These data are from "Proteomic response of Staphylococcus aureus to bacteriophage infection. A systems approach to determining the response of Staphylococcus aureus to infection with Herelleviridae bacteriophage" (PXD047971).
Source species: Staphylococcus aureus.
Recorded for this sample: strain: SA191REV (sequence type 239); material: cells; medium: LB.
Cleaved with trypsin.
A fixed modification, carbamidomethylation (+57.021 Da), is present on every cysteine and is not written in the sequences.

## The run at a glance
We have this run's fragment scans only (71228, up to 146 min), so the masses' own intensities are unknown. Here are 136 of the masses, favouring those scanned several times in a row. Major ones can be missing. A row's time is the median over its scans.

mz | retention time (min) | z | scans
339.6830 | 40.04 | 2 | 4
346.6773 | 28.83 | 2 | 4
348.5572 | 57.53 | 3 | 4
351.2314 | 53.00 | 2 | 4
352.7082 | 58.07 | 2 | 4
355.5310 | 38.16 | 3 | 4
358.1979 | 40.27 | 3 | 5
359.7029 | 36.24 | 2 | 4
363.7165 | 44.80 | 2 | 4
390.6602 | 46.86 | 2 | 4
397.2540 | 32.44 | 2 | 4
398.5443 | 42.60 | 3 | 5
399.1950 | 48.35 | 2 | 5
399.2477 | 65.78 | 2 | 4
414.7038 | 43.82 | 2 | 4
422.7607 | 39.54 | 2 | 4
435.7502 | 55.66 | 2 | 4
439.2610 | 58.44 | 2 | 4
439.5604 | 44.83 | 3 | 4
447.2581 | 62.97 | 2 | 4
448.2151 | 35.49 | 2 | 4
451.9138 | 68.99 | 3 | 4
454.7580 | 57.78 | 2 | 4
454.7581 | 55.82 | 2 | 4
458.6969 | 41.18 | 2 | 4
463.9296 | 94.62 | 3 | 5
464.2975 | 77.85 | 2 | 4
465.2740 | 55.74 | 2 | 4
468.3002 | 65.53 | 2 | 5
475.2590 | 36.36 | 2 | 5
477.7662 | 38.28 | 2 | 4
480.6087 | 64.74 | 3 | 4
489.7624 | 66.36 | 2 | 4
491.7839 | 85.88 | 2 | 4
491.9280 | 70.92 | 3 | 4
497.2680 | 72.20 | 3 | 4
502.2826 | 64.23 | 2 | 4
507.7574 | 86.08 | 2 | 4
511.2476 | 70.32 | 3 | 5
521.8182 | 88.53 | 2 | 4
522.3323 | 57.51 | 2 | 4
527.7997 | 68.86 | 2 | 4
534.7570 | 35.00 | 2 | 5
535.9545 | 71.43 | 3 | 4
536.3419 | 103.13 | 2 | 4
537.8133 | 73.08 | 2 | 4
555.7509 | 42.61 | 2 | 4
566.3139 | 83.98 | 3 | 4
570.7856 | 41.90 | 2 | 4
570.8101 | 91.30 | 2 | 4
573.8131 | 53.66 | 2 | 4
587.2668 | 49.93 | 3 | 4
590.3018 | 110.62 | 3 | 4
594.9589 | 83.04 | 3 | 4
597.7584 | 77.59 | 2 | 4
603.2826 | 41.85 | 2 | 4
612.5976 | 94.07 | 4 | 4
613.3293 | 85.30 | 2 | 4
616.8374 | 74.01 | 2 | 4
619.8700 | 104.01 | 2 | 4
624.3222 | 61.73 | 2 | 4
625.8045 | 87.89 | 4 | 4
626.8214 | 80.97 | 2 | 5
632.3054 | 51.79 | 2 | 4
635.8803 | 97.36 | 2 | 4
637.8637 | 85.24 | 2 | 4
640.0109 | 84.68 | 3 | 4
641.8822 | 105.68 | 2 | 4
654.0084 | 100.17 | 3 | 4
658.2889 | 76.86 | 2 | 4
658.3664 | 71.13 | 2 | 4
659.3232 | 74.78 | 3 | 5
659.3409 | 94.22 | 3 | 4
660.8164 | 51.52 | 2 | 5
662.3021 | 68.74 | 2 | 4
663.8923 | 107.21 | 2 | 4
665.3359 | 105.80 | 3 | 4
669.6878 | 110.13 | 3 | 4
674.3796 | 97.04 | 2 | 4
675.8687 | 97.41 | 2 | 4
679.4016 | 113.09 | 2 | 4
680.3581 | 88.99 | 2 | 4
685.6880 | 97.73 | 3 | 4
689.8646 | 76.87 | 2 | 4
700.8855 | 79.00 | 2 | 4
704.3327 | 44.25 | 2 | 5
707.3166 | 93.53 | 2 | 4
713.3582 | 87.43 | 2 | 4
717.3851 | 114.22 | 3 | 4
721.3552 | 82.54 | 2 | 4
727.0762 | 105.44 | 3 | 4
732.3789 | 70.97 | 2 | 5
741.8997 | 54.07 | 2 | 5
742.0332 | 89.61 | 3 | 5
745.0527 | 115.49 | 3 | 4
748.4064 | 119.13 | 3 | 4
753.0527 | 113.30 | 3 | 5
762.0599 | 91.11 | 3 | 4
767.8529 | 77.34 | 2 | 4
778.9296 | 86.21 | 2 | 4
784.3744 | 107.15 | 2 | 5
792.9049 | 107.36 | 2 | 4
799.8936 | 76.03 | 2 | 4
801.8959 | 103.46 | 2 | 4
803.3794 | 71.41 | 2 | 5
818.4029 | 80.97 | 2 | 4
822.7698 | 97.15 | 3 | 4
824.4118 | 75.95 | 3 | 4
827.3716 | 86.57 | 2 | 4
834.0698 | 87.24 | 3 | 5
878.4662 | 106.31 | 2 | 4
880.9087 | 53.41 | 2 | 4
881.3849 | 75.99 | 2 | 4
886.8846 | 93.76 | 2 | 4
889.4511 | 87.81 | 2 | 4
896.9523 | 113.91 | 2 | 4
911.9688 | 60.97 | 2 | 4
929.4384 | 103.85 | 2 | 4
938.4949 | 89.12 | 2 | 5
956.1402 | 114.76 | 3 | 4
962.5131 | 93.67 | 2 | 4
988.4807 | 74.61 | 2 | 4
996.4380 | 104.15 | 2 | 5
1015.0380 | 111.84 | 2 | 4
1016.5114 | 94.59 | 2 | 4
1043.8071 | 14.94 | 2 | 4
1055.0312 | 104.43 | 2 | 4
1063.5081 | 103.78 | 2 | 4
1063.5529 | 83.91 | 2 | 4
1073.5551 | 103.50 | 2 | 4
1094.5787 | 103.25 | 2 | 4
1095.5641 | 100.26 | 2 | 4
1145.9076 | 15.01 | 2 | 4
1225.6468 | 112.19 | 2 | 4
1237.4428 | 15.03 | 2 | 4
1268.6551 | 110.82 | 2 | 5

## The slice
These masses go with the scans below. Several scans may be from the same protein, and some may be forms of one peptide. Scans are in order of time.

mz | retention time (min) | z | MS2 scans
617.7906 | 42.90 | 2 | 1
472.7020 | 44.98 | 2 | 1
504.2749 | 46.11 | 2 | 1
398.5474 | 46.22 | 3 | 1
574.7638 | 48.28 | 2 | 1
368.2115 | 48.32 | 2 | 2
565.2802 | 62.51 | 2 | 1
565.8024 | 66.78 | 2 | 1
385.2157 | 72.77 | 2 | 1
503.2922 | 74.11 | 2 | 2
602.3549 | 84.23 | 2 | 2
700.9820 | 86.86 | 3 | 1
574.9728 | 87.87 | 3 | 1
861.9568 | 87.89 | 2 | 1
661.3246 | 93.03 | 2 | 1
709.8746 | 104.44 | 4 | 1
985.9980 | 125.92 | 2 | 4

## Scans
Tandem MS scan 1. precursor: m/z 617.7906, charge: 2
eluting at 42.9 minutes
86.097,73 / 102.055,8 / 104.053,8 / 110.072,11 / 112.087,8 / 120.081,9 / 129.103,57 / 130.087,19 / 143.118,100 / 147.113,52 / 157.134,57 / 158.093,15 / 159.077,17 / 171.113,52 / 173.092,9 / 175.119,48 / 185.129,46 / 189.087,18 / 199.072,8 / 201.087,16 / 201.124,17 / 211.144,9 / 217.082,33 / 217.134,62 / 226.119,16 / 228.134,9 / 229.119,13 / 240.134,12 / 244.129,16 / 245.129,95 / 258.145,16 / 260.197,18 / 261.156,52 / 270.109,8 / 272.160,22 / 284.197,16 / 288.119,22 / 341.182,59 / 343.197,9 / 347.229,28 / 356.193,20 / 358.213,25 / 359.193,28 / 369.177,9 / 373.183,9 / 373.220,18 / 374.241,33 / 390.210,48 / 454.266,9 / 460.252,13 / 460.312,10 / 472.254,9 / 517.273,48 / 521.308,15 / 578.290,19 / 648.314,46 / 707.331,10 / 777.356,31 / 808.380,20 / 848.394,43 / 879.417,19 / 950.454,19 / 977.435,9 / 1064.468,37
Peak labels:
175.119	y1 +R
373.220	y3 +PT
460.252	y4 +S
517.273	y5 +G
648.314	y6 +M
777.356	y7 +E
848.394	y8 +A
977.435	y9 +E
1064.468	y10 +S
171.113	b2 +AV
258.145	b3 +S
158.093	y1-NH3
356.193	y3-NH3
240.134	b3-H2O
369.177	b4-H2O
143.118	a2
270.109	internal-SEA-H2O
288.119	internal-SEA
102.055	immonium E
104.053	immonium M
112.087	immonium R-NH3
Candidate sequences:
1. AVSEAEMGSPTR	secure, 99%
Protein: Acyl-CoA dehydrogenase (SAMEA4552975_02142, A0AAN1ZR67)
Probable second peptide in the scan: AIVAATESGSTAR, charge 2, m/z 617.33; its peaks: b2 185.129, b3 284.197, y6 578.290, y7 707.331, y8 808.380, y9 879.417, y10 950.454

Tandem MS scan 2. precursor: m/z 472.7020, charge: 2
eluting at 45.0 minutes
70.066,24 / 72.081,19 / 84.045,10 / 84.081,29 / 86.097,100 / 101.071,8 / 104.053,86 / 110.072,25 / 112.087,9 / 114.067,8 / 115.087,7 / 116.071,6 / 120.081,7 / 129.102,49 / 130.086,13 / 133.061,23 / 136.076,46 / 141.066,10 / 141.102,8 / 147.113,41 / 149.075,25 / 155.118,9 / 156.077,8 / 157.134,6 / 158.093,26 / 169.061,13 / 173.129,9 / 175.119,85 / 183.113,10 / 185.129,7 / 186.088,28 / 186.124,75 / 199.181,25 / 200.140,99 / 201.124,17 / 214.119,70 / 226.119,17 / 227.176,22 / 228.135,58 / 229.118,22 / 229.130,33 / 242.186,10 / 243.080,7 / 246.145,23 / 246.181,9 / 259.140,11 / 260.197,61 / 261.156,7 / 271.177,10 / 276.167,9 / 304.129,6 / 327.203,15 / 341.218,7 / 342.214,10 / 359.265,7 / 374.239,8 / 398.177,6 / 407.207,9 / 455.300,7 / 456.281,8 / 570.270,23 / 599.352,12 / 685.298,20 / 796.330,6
Peak labels:
175.119	y1 +R
276.167	y2 +T
407.207	y3 +M
570.270	y4 +Y
685.298	y5 +D
158.093	y1-NH3
259.140	y2-NH3
796.330	y6-NH3
398.177	y6-H2O(2+)
243.080	b2-NH3
84.045	immonium Q-NH3
101.071	immonium Q
104.053	immonium M
112.087	immonium R-NH3
136.076	immonium Y
Candidate sequences:
1. MQDYMTR	secure, 99%
Protein: Hydrolase (ydeN, A0A0D1GYH8)

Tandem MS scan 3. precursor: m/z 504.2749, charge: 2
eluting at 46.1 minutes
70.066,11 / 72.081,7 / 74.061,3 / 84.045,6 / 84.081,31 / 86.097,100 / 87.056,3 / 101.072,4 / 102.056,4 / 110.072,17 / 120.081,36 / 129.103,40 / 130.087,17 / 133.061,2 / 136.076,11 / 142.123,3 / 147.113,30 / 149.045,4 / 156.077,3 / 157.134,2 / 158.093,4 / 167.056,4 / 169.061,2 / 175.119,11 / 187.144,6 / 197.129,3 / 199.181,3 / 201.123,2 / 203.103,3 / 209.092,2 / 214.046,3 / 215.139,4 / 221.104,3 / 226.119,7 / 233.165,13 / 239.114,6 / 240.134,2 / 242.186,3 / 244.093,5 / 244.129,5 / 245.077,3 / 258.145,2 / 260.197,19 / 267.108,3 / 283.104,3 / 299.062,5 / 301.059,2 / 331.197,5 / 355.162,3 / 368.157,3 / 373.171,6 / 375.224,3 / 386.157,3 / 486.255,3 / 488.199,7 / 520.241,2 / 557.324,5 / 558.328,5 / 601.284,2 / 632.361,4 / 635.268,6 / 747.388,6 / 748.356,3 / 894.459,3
Peak labels:
147.113	y1 +K
260.197	y2 +I
375.224	y3 +D
632.361	y5 +KE
747.388	y6 +D
894.459	y7 +F
748.356	b6
129.103	y1-H2O
130.087	y1-NH3
242.186	y2-H2O
486.255	y4-H2O
244.129	b4-NH3(2+)
233.165	a2
240.134	internal-KE-H2O
245.077	internal-ED
258.145	internal-KE
355.162	internal-DKE-H2O
373.171	internal-DKE
488.199	internal-DKED
520.241	internal-FDKE
84.045	immonium E-H2O
84.081	immonium K-NH3
86.097	immonium L/I
102.056	immonium E
120.081	immonium F
Candidate sequences:
1. IFDKEDIK	probable, 95%
Protein: Aldo/keto reductase (TMSFP482_06380, A0A5S9C5M8)

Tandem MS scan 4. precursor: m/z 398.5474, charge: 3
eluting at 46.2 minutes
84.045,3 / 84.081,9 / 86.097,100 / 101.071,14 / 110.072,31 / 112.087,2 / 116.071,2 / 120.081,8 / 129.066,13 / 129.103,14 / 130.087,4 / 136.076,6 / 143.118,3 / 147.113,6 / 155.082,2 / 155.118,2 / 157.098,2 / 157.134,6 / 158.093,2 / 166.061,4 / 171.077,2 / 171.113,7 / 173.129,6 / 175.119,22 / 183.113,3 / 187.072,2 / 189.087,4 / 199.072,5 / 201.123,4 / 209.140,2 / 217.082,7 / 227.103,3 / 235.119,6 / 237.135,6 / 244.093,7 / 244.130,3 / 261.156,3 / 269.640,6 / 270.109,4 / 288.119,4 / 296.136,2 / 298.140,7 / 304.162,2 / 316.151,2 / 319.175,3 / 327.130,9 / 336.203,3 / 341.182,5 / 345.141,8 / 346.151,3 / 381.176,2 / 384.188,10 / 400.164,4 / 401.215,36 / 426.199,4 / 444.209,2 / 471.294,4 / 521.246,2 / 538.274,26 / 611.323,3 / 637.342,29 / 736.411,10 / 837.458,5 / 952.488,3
Peak labels:
175.119	y1 +R
304.162	y2 +E
401.215	y3 +P
538.274	y4 +H
269.640	y4(2+)
637.342	y5 +V
319.175	y5(2+)
736.411	y6 +V
837.458	y7 +T
952.488	y8 +D
171.113	b2 +IG
158.093	y1-NH3
384.188	y3-NH3
521.246	y4-NH3
143.118	a2
101.071	internal-GA-CO
129.066	internal-GA
173.129	internal-TV-CO
183.113	internal-TV-H2O
187.072	internal-AD
189.087	internal-DT-CO
199.072	internal-DT-H2O
201.123	internal-TV
209.140	internal-VH-CO
217.082	internal-DT
227.103	internal-PE
235.119	internal-HP
237.135	internal-VH
244.093	internal-GAD
270.109	internal-ADT-H2O
288.119	internal-ADT
298.140	internal-DTV-H2O
316.151	internal-DTV
336.203	internal-VVH
345.141	internal-GADT
84.045	immonium E-H2O
86.097	immonium L/I
110.072	immonium H
112.087	immonium R-NH3
Candidate sequences:
1. IGADTVVHPER	secure, 99%
Protein: TrkA family potassium uptake protein (G0004_01555, A0A6B5TTI0)

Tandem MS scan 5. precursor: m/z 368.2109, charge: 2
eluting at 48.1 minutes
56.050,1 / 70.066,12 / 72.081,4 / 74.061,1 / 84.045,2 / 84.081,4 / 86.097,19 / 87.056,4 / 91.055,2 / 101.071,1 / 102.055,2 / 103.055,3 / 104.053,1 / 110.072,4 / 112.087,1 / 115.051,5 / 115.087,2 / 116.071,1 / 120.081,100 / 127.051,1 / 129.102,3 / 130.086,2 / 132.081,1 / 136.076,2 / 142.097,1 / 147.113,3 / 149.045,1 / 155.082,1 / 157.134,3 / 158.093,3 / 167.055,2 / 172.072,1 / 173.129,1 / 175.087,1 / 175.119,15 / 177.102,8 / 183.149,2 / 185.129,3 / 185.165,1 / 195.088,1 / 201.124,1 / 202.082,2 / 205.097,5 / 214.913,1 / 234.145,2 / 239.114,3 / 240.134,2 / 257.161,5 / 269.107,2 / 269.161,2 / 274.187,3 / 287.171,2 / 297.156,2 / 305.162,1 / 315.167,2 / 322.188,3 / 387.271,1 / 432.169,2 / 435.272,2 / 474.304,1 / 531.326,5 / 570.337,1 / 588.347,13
Peak labels:
175.119	y1 +R
274.187	y2 +V
387.271	y3 +I
474.304	y4 +S
531.326	y5 +G
588.347	y6 +G
205.097	b2 +FG
158.093	y1-NH3
257.161	y2-NH3
570.337	y6-H2O
177.102	a2
87.056	internal-GG-CO
115.051	internal-GG
173.129	internal-SI-CO
201.124	internal-SI
202.082	internal-GGS
315.167	internal-GGSI
72.081	immonium V
86.097	immonium L/I
112.087	immonium R-NH3
120.081	immonium F
Candidate sequences:
1. FGGSIVR	secure, 99%
Protein: TrkA family potassium uptake protein (G0004_01555, A0A6B5TTI0)

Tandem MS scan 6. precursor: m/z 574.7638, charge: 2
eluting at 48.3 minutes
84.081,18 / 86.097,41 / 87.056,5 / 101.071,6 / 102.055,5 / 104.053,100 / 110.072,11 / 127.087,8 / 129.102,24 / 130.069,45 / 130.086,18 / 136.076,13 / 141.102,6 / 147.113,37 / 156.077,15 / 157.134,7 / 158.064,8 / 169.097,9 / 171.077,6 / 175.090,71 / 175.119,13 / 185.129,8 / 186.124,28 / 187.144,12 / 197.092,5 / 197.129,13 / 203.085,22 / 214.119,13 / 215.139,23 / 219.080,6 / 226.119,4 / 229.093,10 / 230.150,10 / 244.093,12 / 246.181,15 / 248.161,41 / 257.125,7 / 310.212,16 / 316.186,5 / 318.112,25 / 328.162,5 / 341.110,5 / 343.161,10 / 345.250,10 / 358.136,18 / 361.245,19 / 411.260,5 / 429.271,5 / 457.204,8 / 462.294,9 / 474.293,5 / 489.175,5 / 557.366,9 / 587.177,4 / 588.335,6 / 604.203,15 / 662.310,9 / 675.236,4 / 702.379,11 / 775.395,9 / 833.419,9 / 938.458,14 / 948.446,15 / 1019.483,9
Peak labels:
156.077	y1 +H
257.125	y2 +T
328.162	y3 +A
214.119	b2 +VN
343.161	b3 +E
197.092	b2-NH3
186.124	a2
86.097	immonium L/I
87.056	immonium N
102.055	immonium E
110.072	immonium H
136.076	immonium Y
Candidate sequences:
1. VNEYSDIATH	uncertain, 60%
2. none of these	uncertain, 40%
Protein: TrkA family potassium uptake protein (G0004_01555, A0A6B5TTI0), if the peptide is right

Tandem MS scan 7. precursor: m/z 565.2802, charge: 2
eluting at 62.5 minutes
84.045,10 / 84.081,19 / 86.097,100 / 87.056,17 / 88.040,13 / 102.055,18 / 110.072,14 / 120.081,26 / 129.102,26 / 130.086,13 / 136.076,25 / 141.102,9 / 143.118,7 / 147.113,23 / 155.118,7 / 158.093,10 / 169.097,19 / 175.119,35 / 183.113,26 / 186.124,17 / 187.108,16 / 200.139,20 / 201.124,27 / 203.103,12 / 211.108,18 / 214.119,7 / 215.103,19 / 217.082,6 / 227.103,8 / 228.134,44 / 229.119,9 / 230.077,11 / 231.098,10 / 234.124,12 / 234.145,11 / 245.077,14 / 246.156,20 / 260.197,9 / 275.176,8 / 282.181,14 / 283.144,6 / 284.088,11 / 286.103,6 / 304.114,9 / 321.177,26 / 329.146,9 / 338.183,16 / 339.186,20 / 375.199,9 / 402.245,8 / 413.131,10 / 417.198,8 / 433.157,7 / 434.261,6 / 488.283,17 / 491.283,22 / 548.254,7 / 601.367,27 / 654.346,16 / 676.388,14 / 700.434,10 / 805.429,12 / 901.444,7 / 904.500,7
Peak labels:
147.113	y1 +K
234.145	y2 +S
321.177	y3 +S
434.261	y4 +L
491.283	y5 +G
654.346	y6 +Y
215.103	b2 +VD
329.146	b3 +N
129.102	y1-H2O
130.086	y1-NH3
187.108	a2
84.081	immonium K-NH3
86.097	immonium L/I
87.056	immonium N
88.040	immonium D
120.081	immonium F
136.076	immonium Y
Candidate sequences:
1. VDNFYGLSSK	secure, 99%
Protein: Hydrolase (ydeN, A0A0D1GYH8)

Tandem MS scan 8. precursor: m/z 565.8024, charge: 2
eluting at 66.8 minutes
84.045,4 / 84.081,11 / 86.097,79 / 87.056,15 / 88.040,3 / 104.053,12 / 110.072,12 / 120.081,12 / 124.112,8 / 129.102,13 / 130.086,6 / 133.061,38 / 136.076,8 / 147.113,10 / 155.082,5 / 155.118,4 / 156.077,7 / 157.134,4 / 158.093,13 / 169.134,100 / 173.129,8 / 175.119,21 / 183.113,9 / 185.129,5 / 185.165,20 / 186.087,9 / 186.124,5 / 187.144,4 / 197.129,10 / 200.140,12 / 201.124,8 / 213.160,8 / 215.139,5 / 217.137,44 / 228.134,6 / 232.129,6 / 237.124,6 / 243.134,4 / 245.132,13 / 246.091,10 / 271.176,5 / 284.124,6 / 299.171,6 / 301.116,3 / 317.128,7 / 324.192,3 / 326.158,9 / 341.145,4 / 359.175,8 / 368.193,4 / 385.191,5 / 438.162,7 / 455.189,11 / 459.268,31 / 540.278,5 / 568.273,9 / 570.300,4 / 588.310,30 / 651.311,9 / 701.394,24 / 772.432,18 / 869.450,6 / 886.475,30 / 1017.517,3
Peak labels:
175.119	y1 +R
459.268	y4 +GNL
588.310	y5 +E
701.394	y6 +L
772.432	y7 +A
886.475	y8 +N
1017.517	y9 +M
245.132	b2 +LM
359.175	b3 +N
158.093	y1-NH3
271.176	y2-NH3
570.300	y5-H2O
869.450	y8-NH3
217.137	a2
157.134	internal-AL-CO
185.129	internal-AL
186.087	internal-NA
200.140	internal-NL-CO
215.139	internal-LE-CO
228.134	internal-NL
243.134	internal-LE
246.091	internal-MN
299.171	internal-NAL
301.116	internal-EGN
317.128	internal-MNA
84.045	immonium E-H2O
86.097	immonium L/I
87.056	immonium N
104.053	immonium M
Candidate sequences:
1. LMNALEGNLR	secure, 99%
Protein: Hydrolase (ydeN, A0A0D1GYH8)

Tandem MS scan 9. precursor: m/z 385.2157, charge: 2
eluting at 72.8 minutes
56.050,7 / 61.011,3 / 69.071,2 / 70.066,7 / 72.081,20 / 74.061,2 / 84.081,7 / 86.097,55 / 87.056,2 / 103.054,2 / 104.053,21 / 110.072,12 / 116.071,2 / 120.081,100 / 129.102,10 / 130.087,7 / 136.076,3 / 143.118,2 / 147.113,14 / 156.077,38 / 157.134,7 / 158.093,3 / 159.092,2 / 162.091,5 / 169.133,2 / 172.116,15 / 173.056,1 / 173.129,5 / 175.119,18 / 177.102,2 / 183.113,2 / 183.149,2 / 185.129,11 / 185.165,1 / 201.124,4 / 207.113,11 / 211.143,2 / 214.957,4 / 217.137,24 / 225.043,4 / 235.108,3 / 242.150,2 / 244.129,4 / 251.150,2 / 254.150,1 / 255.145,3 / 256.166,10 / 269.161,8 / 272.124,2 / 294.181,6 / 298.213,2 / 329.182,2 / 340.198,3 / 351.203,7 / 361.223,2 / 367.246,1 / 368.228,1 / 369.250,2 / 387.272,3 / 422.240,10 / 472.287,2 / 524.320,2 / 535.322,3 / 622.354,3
Peak labels:
147.113	y1 +K
294.181	y2 +F
351.203	y3 +G
422.240	y4 +A
535.322	y5 +I
622.354	y6 +S
235.108	b2 +FS
129.102	y1-H2O
130.087	y1-NH3
207.113	a2
157.134	internal-IA-CO
173.129	internal-SI-CO
183.113	internal-SI-H2O
185.129	internal-IA
201.124	internal-SI
242.150	internal-IAG
329.182	internal-SIAG
84.081	immonium K-NH3
86.097	immonium L/I
120.081	immonium F
Candidate sequences:
1. FSIAGFK	probable, 90%
Protein: Hydrolase (ydeN, A0A0D1GYH8)

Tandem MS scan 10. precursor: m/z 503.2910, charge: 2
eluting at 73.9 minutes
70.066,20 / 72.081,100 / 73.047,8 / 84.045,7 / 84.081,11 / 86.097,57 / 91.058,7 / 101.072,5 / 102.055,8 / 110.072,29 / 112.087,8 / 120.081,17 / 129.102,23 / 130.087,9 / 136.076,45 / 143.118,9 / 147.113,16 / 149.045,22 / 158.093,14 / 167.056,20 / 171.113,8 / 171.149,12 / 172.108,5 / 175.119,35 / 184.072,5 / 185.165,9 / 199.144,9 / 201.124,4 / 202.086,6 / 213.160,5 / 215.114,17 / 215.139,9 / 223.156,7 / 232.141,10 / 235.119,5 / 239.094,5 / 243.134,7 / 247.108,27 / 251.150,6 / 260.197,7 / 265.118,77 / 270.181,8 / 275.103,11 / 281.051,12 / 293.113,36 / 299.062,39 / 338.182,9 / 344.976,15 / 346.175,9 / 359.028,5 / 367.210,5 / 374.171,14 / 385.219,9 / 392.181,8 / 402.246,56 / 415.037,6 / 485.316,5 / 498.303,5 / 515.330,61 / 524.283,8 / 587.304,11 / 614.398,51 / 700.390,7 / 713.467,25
Peak labels:
175.119	y1 +R
232.141	y2 +G
402.246	y4 +GL
515.330	y5 +I
614.398	y6 +V
713.467	y7 +V
293.113	b2 +EY
392.181	b3 +V
158.093	y1-NH3
215.114	y2-NH3
385.219	y4-NH3
498.303	y5-NH3
275.103	b2-H2O
374.171	b3-H2O
102.055	a1
265.118	a2
143.118	internal-IG-CO
171.113	internal-IG
171.149	internal-VV-CO
185.165	internal-VI-CO
199.144	internal-VV
213.160	internal-VI
270.181	internal-VIG
72.081	immonium V
84.045	immonium E-H2O
86.097	immonium L/I
112.087	immonium R-NH3
136.076	immonium Y
Candidate sequences:
1. EYVVIGLGR	secure, 99%
Protein: TrkA family potassium uptake protein (G0004_01555, A0A6B5TTI0)

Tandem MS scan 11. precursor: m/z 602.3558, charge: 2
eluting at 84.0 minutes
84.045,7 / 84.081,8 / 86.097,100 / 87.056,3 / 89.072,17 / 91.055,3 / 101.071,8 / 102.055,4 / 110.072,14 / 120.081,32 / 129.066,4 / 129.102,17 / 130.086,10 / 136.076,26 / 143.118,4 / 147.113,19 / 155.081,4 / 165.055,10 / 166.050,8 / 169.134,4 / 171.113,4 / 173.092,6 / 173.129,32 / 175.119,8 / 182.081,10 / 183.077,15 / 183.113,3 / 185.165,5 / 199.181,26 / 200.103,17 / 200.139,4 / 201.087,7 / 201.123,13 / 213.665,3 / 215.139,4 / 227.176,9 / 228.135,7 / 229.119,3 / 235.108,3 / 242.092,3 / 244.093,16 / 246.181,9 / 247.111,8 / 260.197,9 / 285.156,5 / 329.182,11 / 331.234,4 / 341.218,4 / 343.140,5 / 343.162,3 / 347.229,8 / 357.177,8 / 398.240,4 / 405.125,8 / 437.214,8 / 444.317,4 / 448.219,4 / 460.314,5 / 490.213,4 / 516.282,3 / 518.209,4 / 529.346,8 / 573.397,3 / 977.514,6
Peak labels:
147.113	y1 +K
260.197	y2 +I
331.234	y3 +A
444.317	y4 +I
200.103	b2 +AQ
129.102	y1-H2O
130.086	y1-NH3
183.077	b2-NH3
285.156	internal-GIN
341.218	internal-INI
398.240	internal-GINI
448.219	internal-YGIN
84.045	immonium Q-NH3
84.081	immonium K-NH3
86.097	immonium L/I
87.056	immonium N
101.071	immonium Q
136.076	immonium Y
Candidate sequences:
1. AQYGINIIAIK	favoured, 65%
2. none of these	outside chance, 35%
Protein: TrkA family potassium uptake protein (G0004_01555, A0A6B5TTI0), if the peptide is right
Probable second peptide in the scan: ILSSDDILSLK, charge 2, m/z 602.34; its peaks: b2 227.176, y3 347.229, y4 460.314, y5 573.397, y9 977.514

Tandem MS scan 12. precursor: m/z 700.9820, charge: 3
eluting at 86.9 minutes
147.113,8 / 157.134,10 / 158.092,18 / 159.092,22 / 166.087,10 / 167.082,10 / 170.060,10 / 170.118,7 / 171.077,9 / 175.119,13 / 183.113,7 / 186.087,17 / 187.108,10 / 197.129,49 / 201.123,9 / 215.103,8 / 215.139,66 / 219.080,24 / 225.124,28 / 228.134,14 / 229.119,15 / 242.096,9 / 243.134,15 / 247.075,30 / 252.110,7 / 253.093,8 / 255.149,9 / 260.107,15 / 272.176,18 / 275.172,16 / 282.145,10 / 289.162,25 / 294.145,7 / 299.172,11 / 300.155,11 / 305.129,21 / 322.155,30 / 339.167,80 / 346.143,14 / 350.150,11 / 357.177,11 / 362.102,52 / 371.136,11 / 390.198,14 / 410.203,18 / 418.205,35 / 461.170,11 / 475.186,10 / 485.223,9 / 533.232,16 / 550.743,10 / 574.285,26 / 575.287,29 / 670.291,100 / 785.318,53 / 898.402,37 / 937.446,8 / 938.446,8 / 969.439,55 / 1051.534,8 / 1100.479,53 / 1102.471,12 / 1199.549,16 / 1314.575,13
Peak labels:
175.119	y1 +R
289.162	y2 +N
418.205	y3 +E
533.232	y4 +D
670.291	y5 +H
785.318	y6 +D
898.402	y7 +I
969.439	y8 +A
485.223	y8(2+)
1100.479	y9 +M
550.743	y9(2+)
1199.549	y10 +V
1314.575	y11 +D
243.134	b2 +EL
357.177	b3 +N
158.092	y1-NH3
225.124	b2-H2O
339.167	b3-H2O
410.203	b4-H2O
215.139	a2
186.087	internal-NA
187.108	internal-DV-CO
201.123	internal-LD-CO
215.103	internal-DV
219.080	internal-DM-CO
228.134	internal-LN
229.119	internal-LD
247.075	internal-DM
253.093	internal-DH
299.172	internal-LNA
300.155	internal-ALD
346.143	internal-MDV
362.102	internal-DMD
461.170	internal-DMDV
475.186	internal-LDMD
Candidate sequences:
1. ELNALDMDVMAIDHDENR	secure, 99%
Protein: TrkA family potassium uptake protein (G0004_01555, A0A6B5TTI0)

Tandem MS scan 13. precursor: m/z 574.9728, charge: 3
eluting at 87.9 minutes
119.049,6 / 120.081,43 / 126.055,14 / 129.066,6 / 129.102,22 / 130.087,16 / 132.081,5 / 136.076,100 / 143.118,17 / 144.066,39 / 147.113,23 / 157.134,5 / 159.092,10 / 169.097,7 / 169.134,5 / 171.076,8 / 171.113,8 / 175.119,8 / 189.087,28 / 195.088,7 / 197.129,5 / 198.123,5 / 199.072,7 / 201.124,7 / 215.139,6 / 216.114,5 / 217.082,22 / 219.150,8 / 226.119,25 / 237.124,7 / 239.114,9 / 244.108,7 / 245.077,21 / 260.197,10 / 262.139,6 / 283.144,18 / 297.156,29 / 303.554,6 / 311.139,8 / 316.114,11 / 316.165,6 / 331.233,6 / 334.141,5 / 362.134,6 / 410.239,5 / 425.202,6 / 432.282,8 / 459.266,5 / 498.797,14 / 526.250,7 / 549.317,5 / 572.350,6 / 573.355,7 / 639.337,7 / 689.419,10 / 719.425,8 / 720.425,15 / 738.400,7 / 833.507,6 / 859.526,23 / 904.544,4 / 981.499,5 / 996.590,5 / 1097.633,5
Peak labels:
147.113	y1 +K
260.197	y2 +L
331.233	y3 +A
432.282	y4 +T
689.419	y7 +GSI
859.526	y9 +GL
996.590	y10 +H
498.797	y10(2+)
1097.633	y11 +T
549.317	y11(2+)
217.082	b2 +DT
129.102	y1-H2O
130.087	y1-NH3
199.072	b2-H2O
362.134	b3-H2O
189.087	a2
143.118	internal-GL-CO
171.113	internal-GL
195.088	internal-HG
197.129	internal-IT-H2O
201.124	internal-VT
215.139	internal-IT
239.114	internal-TH
283.144	internal-YF-CO
311.139	internal-YF
120.081	immonium F
136.076	immonium Y
Candidate sequences:
1. DTYFVTHGLGSITALK	secure, 99%
Protein: Hydrolase (ydeN, A0A0D1GYH8)

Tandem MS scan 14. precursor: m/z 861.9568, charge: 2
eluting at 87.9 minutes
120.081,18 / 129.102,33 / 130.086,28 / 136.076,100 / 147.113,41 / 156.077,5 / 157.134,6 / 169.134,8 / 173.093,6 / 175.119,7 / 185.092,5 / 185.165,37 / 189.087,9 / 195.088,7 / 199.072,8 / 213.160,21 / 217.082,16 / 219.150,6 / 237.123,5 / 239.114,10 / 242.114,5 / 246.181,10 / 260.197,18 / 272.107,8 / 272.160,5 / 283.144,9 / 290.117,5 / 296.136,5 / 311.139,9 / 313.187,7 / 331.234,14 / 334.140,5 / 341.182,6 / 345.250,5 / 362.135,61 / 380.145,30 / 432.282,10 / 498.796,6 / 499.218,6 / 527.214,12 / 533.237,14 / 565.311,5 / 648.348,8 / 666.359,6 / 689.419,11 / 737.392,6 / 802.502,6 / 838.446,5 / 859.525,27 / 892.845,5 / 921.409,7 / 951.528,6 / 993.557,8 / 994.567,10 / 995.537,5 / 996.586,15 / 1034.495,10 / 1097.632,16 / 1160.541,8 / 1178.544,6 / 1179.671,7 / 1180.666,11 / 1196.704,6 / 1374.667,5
Same neutral mass as scan 13, at another charge and at about the same time. The peaks in common include that scan's y2, y3, y4, y7, y9, y10, y10(2+) and y11.
Peak labels:
147.113	y1 +K
260.197	y2 +L
331.234	y3 +A
432.282	y4 +T
689.419	y7 +GSI
802.502	y8 +L
859.525	y9 +G
996.586	y10 +H
498.796	y10(2+)
1097.632	y11 +T
1196.704	y12 +V
217.082	b2 +DT
380.145	b3 +Y
527.214	b4 +F
921.409	b8
1034.495	b9 +L
1178.544	b11 +GS
129.102	y1-H2O
130.086	y1-NH3
1179.671	y12-NH3
199.072	b2-H2O
362.135	b3-H2O
1160.541	b11-H2O
1374.667	b13-H2O
189.087	a2
499.218	a4
173.093	internal-TA
195.088	internal-HG
239.114	internal-TH
283.144	internal-YF-CO
296.136	internal-THG
311.139	internal-YF
120.081	immonium F
136.076	immonium Y
1180.666	y12-NH3 iso1
Candidate sequences:
1. DTYFVTHGLGSITALK	secure, 99%
Protein: Hydrolase (ydeN, A0A0D1GYH8)

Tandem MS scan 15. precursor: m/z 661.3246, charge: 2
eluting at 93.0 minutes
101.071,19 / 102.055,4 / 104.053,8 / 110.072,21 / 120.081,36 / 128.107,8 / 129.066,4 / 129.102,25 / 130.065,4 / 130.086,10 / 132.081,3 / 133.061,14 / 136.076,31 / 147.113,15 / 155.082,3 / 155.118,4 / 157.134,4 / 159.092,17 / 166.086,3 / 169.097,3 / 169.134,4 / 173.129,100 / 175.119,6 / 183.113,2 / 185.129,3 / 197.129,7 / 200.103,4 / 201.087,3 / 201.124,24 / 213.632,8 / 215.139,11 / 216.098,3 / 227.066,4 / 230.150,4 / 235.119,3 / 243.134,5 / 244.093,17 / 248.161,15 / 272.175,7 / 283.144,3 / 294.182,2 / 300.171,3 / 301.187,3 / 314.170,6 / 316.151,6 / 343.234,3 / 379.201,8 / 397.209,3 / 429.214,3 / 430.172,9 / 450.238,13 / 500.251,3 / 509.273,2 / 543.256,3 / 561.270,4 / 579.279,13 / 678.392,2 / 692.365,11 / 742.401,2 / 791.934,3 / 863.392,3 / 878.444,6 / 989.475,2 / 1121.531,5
Peak labels:
147.113	y1 +K
248.161	y2 +T
379.201	y3 +M
450.238	y4 +A
579.279	y5 +E
692.365	y6 +I
878.444	y7 +W
1121.531	y9 +DQ
561.270	y9(2+)
201.124	b2 +TV
316.151	b3 +D
129.102	y1-H2O
130.086	y1-NH3
230.150	y2-H2O
989.475	y8-NH3
183.113	b2-H2O
173.129	a2
201.087	internal-EA
215.139	internal-IE-CO
216.098	internal-DQ-CO
243.134	internal-IE
244.093	internal-DQ
272.175	internal-WI-CO
300.171	internal-WI
314.170	internal-IEA
429.214	internal-WIE
430.172	internal-DQW
500.251	internal-WIEA
543.256	internal-DQWI
101.071	immonium Q
102.055	immonium E
104.053	immonium M
159.092	immonium W
Candidate sequences:
1. TVDQWIEAMTK	secure, 99%
Protein: Hydrolase (ydeN, A0A0D1GYH8)

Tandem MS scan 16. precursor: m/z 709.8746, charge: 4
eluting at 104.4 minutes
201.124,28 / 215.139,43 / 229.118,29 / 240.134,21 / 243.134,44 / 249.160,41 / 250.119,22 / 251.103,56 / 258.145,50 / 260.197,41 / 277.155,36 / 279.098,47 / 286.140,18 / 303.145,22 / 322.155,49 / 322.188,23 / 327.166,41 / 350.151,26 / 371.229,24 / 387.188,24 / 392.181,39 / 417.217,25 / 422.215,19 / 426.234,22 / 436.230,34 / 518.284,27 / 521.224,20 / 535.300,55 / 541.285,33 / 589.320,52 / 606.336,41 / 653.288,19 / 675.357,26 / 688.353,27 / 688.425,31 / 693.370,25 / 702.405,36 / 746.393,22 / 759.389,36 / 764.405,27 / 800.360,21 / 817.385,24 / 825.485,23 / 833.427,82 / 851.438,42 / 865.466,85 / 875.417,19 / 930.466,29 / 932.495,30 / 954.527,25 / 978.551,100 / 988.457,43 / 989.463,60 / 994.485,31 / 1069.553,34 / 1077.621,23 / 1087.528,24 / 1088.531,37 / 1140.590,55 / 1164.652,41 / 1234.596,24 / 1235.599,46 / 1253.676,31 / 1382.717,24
Peak labels:
260.197	y2 +LK
688.425	y6
825.485	y7 +H
954.527	y8 +E
1069.553	y9 +D
1140.590	y10 +A
1253.676	y11 +L
1382.717	y12 +E
322.188	b3 +IAH
436.230	b4 +N
535.300	b5 +V
606.336	b6 +A
693.370	b7 +S
764.405	b8 +A
851.438	b9 +S
371.229	y3-H2O
675.357	b7-H2O
746.393	b8-H2O
833.427	b9-H2O
417.217	b9-H2O(2+)
932.495	b10-H2O
240.134	internal-VAS-H2O
258.145	internal-VAS
392.181	internal-LDY
422.215	internal-AHNV
521.224	internal-DYLE
Candidate sequences:
1. IAHNVASASVLDYLELADEHSIVELK	secure, 99%
Protein: TrkA family potassium uptake protein (G0004_01555, A0A6B5TTI0)
Probable second peptide in the scan: YWASLGDVFVNDAFGTAHR, charge 3, m/z 709.34; its peaks: b2 350.151, y5 541.285, y6 688.353, y7 759.389, y9 988.457, y10 1087.528, y11 1234.596

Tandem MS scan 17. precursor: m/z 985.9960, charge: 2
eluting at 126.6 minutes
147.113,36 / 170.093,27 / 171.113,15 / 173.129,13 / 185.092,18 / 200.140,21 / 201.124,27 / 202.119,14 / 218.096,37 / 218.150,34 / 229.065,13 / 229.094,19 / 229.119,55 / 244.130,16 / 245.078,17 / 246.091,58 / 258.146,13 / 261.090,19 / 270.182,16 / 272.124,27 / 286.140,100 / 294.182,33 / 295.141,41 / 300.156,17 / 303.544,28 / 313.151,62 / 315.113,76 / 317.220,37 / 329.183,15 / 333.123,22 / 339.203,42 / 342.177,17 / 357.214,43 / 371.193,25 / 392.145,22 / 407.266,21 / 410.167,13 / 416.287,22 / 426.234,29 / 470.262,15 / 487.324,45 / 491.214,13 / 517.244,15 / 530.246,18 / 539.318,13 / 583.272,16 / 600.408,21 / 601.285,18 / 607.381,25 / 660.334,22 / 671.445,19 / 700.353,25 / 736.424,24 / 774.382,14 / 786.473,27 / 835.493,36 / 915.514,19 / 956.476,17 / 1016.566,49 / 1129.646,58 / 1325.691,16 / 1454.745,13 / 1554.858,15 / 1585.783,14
Peak labels: no assignments
Candidate sequences: no confident match

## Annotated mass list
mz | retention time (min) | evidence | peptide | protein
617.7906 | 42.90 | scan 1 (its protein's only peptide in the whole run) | AVSEAEMGSPTR | Acyl-CoA dehydrogenase (A0AAN1ZR67) (rests on one peptide)
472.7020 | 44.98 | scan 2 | MQDYMTR | ydeN
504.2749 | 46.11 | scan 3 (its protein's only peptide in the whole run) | IFDKEDIK | Aldo/keto reductase (A0A5S9C5M8) (rests on one peptide)
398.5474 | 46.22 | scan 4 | IGADTVVHPER | TrkA family potassium uptake protein (A0A6B5TTI0)
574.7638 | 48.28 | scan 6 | VNEYSDIATH (uncertain) | TrkA family potassium uptake protein (A0A6B5TTI0), if the peptide is right
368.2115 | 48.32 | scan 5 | FGGSIVR | TrkA family potassium uptake protein (A0A6B5TTI0)
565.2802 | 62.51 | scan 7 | VDNFYGLSSK | ydeN
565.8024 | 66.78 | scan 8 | LMNALEGNLR | ydeN
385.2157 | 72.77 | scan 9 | FSIAGFK | ydeN
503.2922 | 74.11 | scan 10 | EYVVIGLGR | TrkA family potassium uptake protein (A0A6B5TTI0)
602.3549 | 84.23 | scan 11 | AQYGINIIAIK (uncertain) | TrkA family potassium uptake protein (A0A6B5TTI0), if the peptide is right
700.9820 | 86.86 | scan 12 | ELNALDMDVMAIDHDENR | TrkA family potassium uptake protein (A0A6B5TTI0)
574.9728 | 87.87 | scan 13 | DTYFVTHGLGSITALK | ydeN
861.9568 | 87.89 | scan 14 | DTYFVTHGLGSITALK | ydeN
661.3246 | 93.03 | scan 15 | TVDQWIEAMTK | ydeN
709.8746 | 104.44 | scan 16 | IAHNVASASVLDYLELADEHSIVELK | TrkA family potassium uptake protein (A0A6B5TTI0)
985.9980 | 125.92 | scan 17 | unassigned | -

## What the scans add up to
- Scans 2, 7, 8, 9, 13, 14 and 15: 6 peptides of Hydrolase (ydeN, A0A0D1GYH8). These scans cover residues 45-55, 63-78, 91-97, 123-132, 145-154 and 178-184 of its 184 residues.
- Scans 4, 5, 10, 12 and 16: 5 peptides of TrkA family potassium uptake protein (G0004_01555, A0A6B5TTI0). These scans cover residues 4-37, 112-122 and 128-153 of its 220 residues. Scans 6 and 11 may belong here too.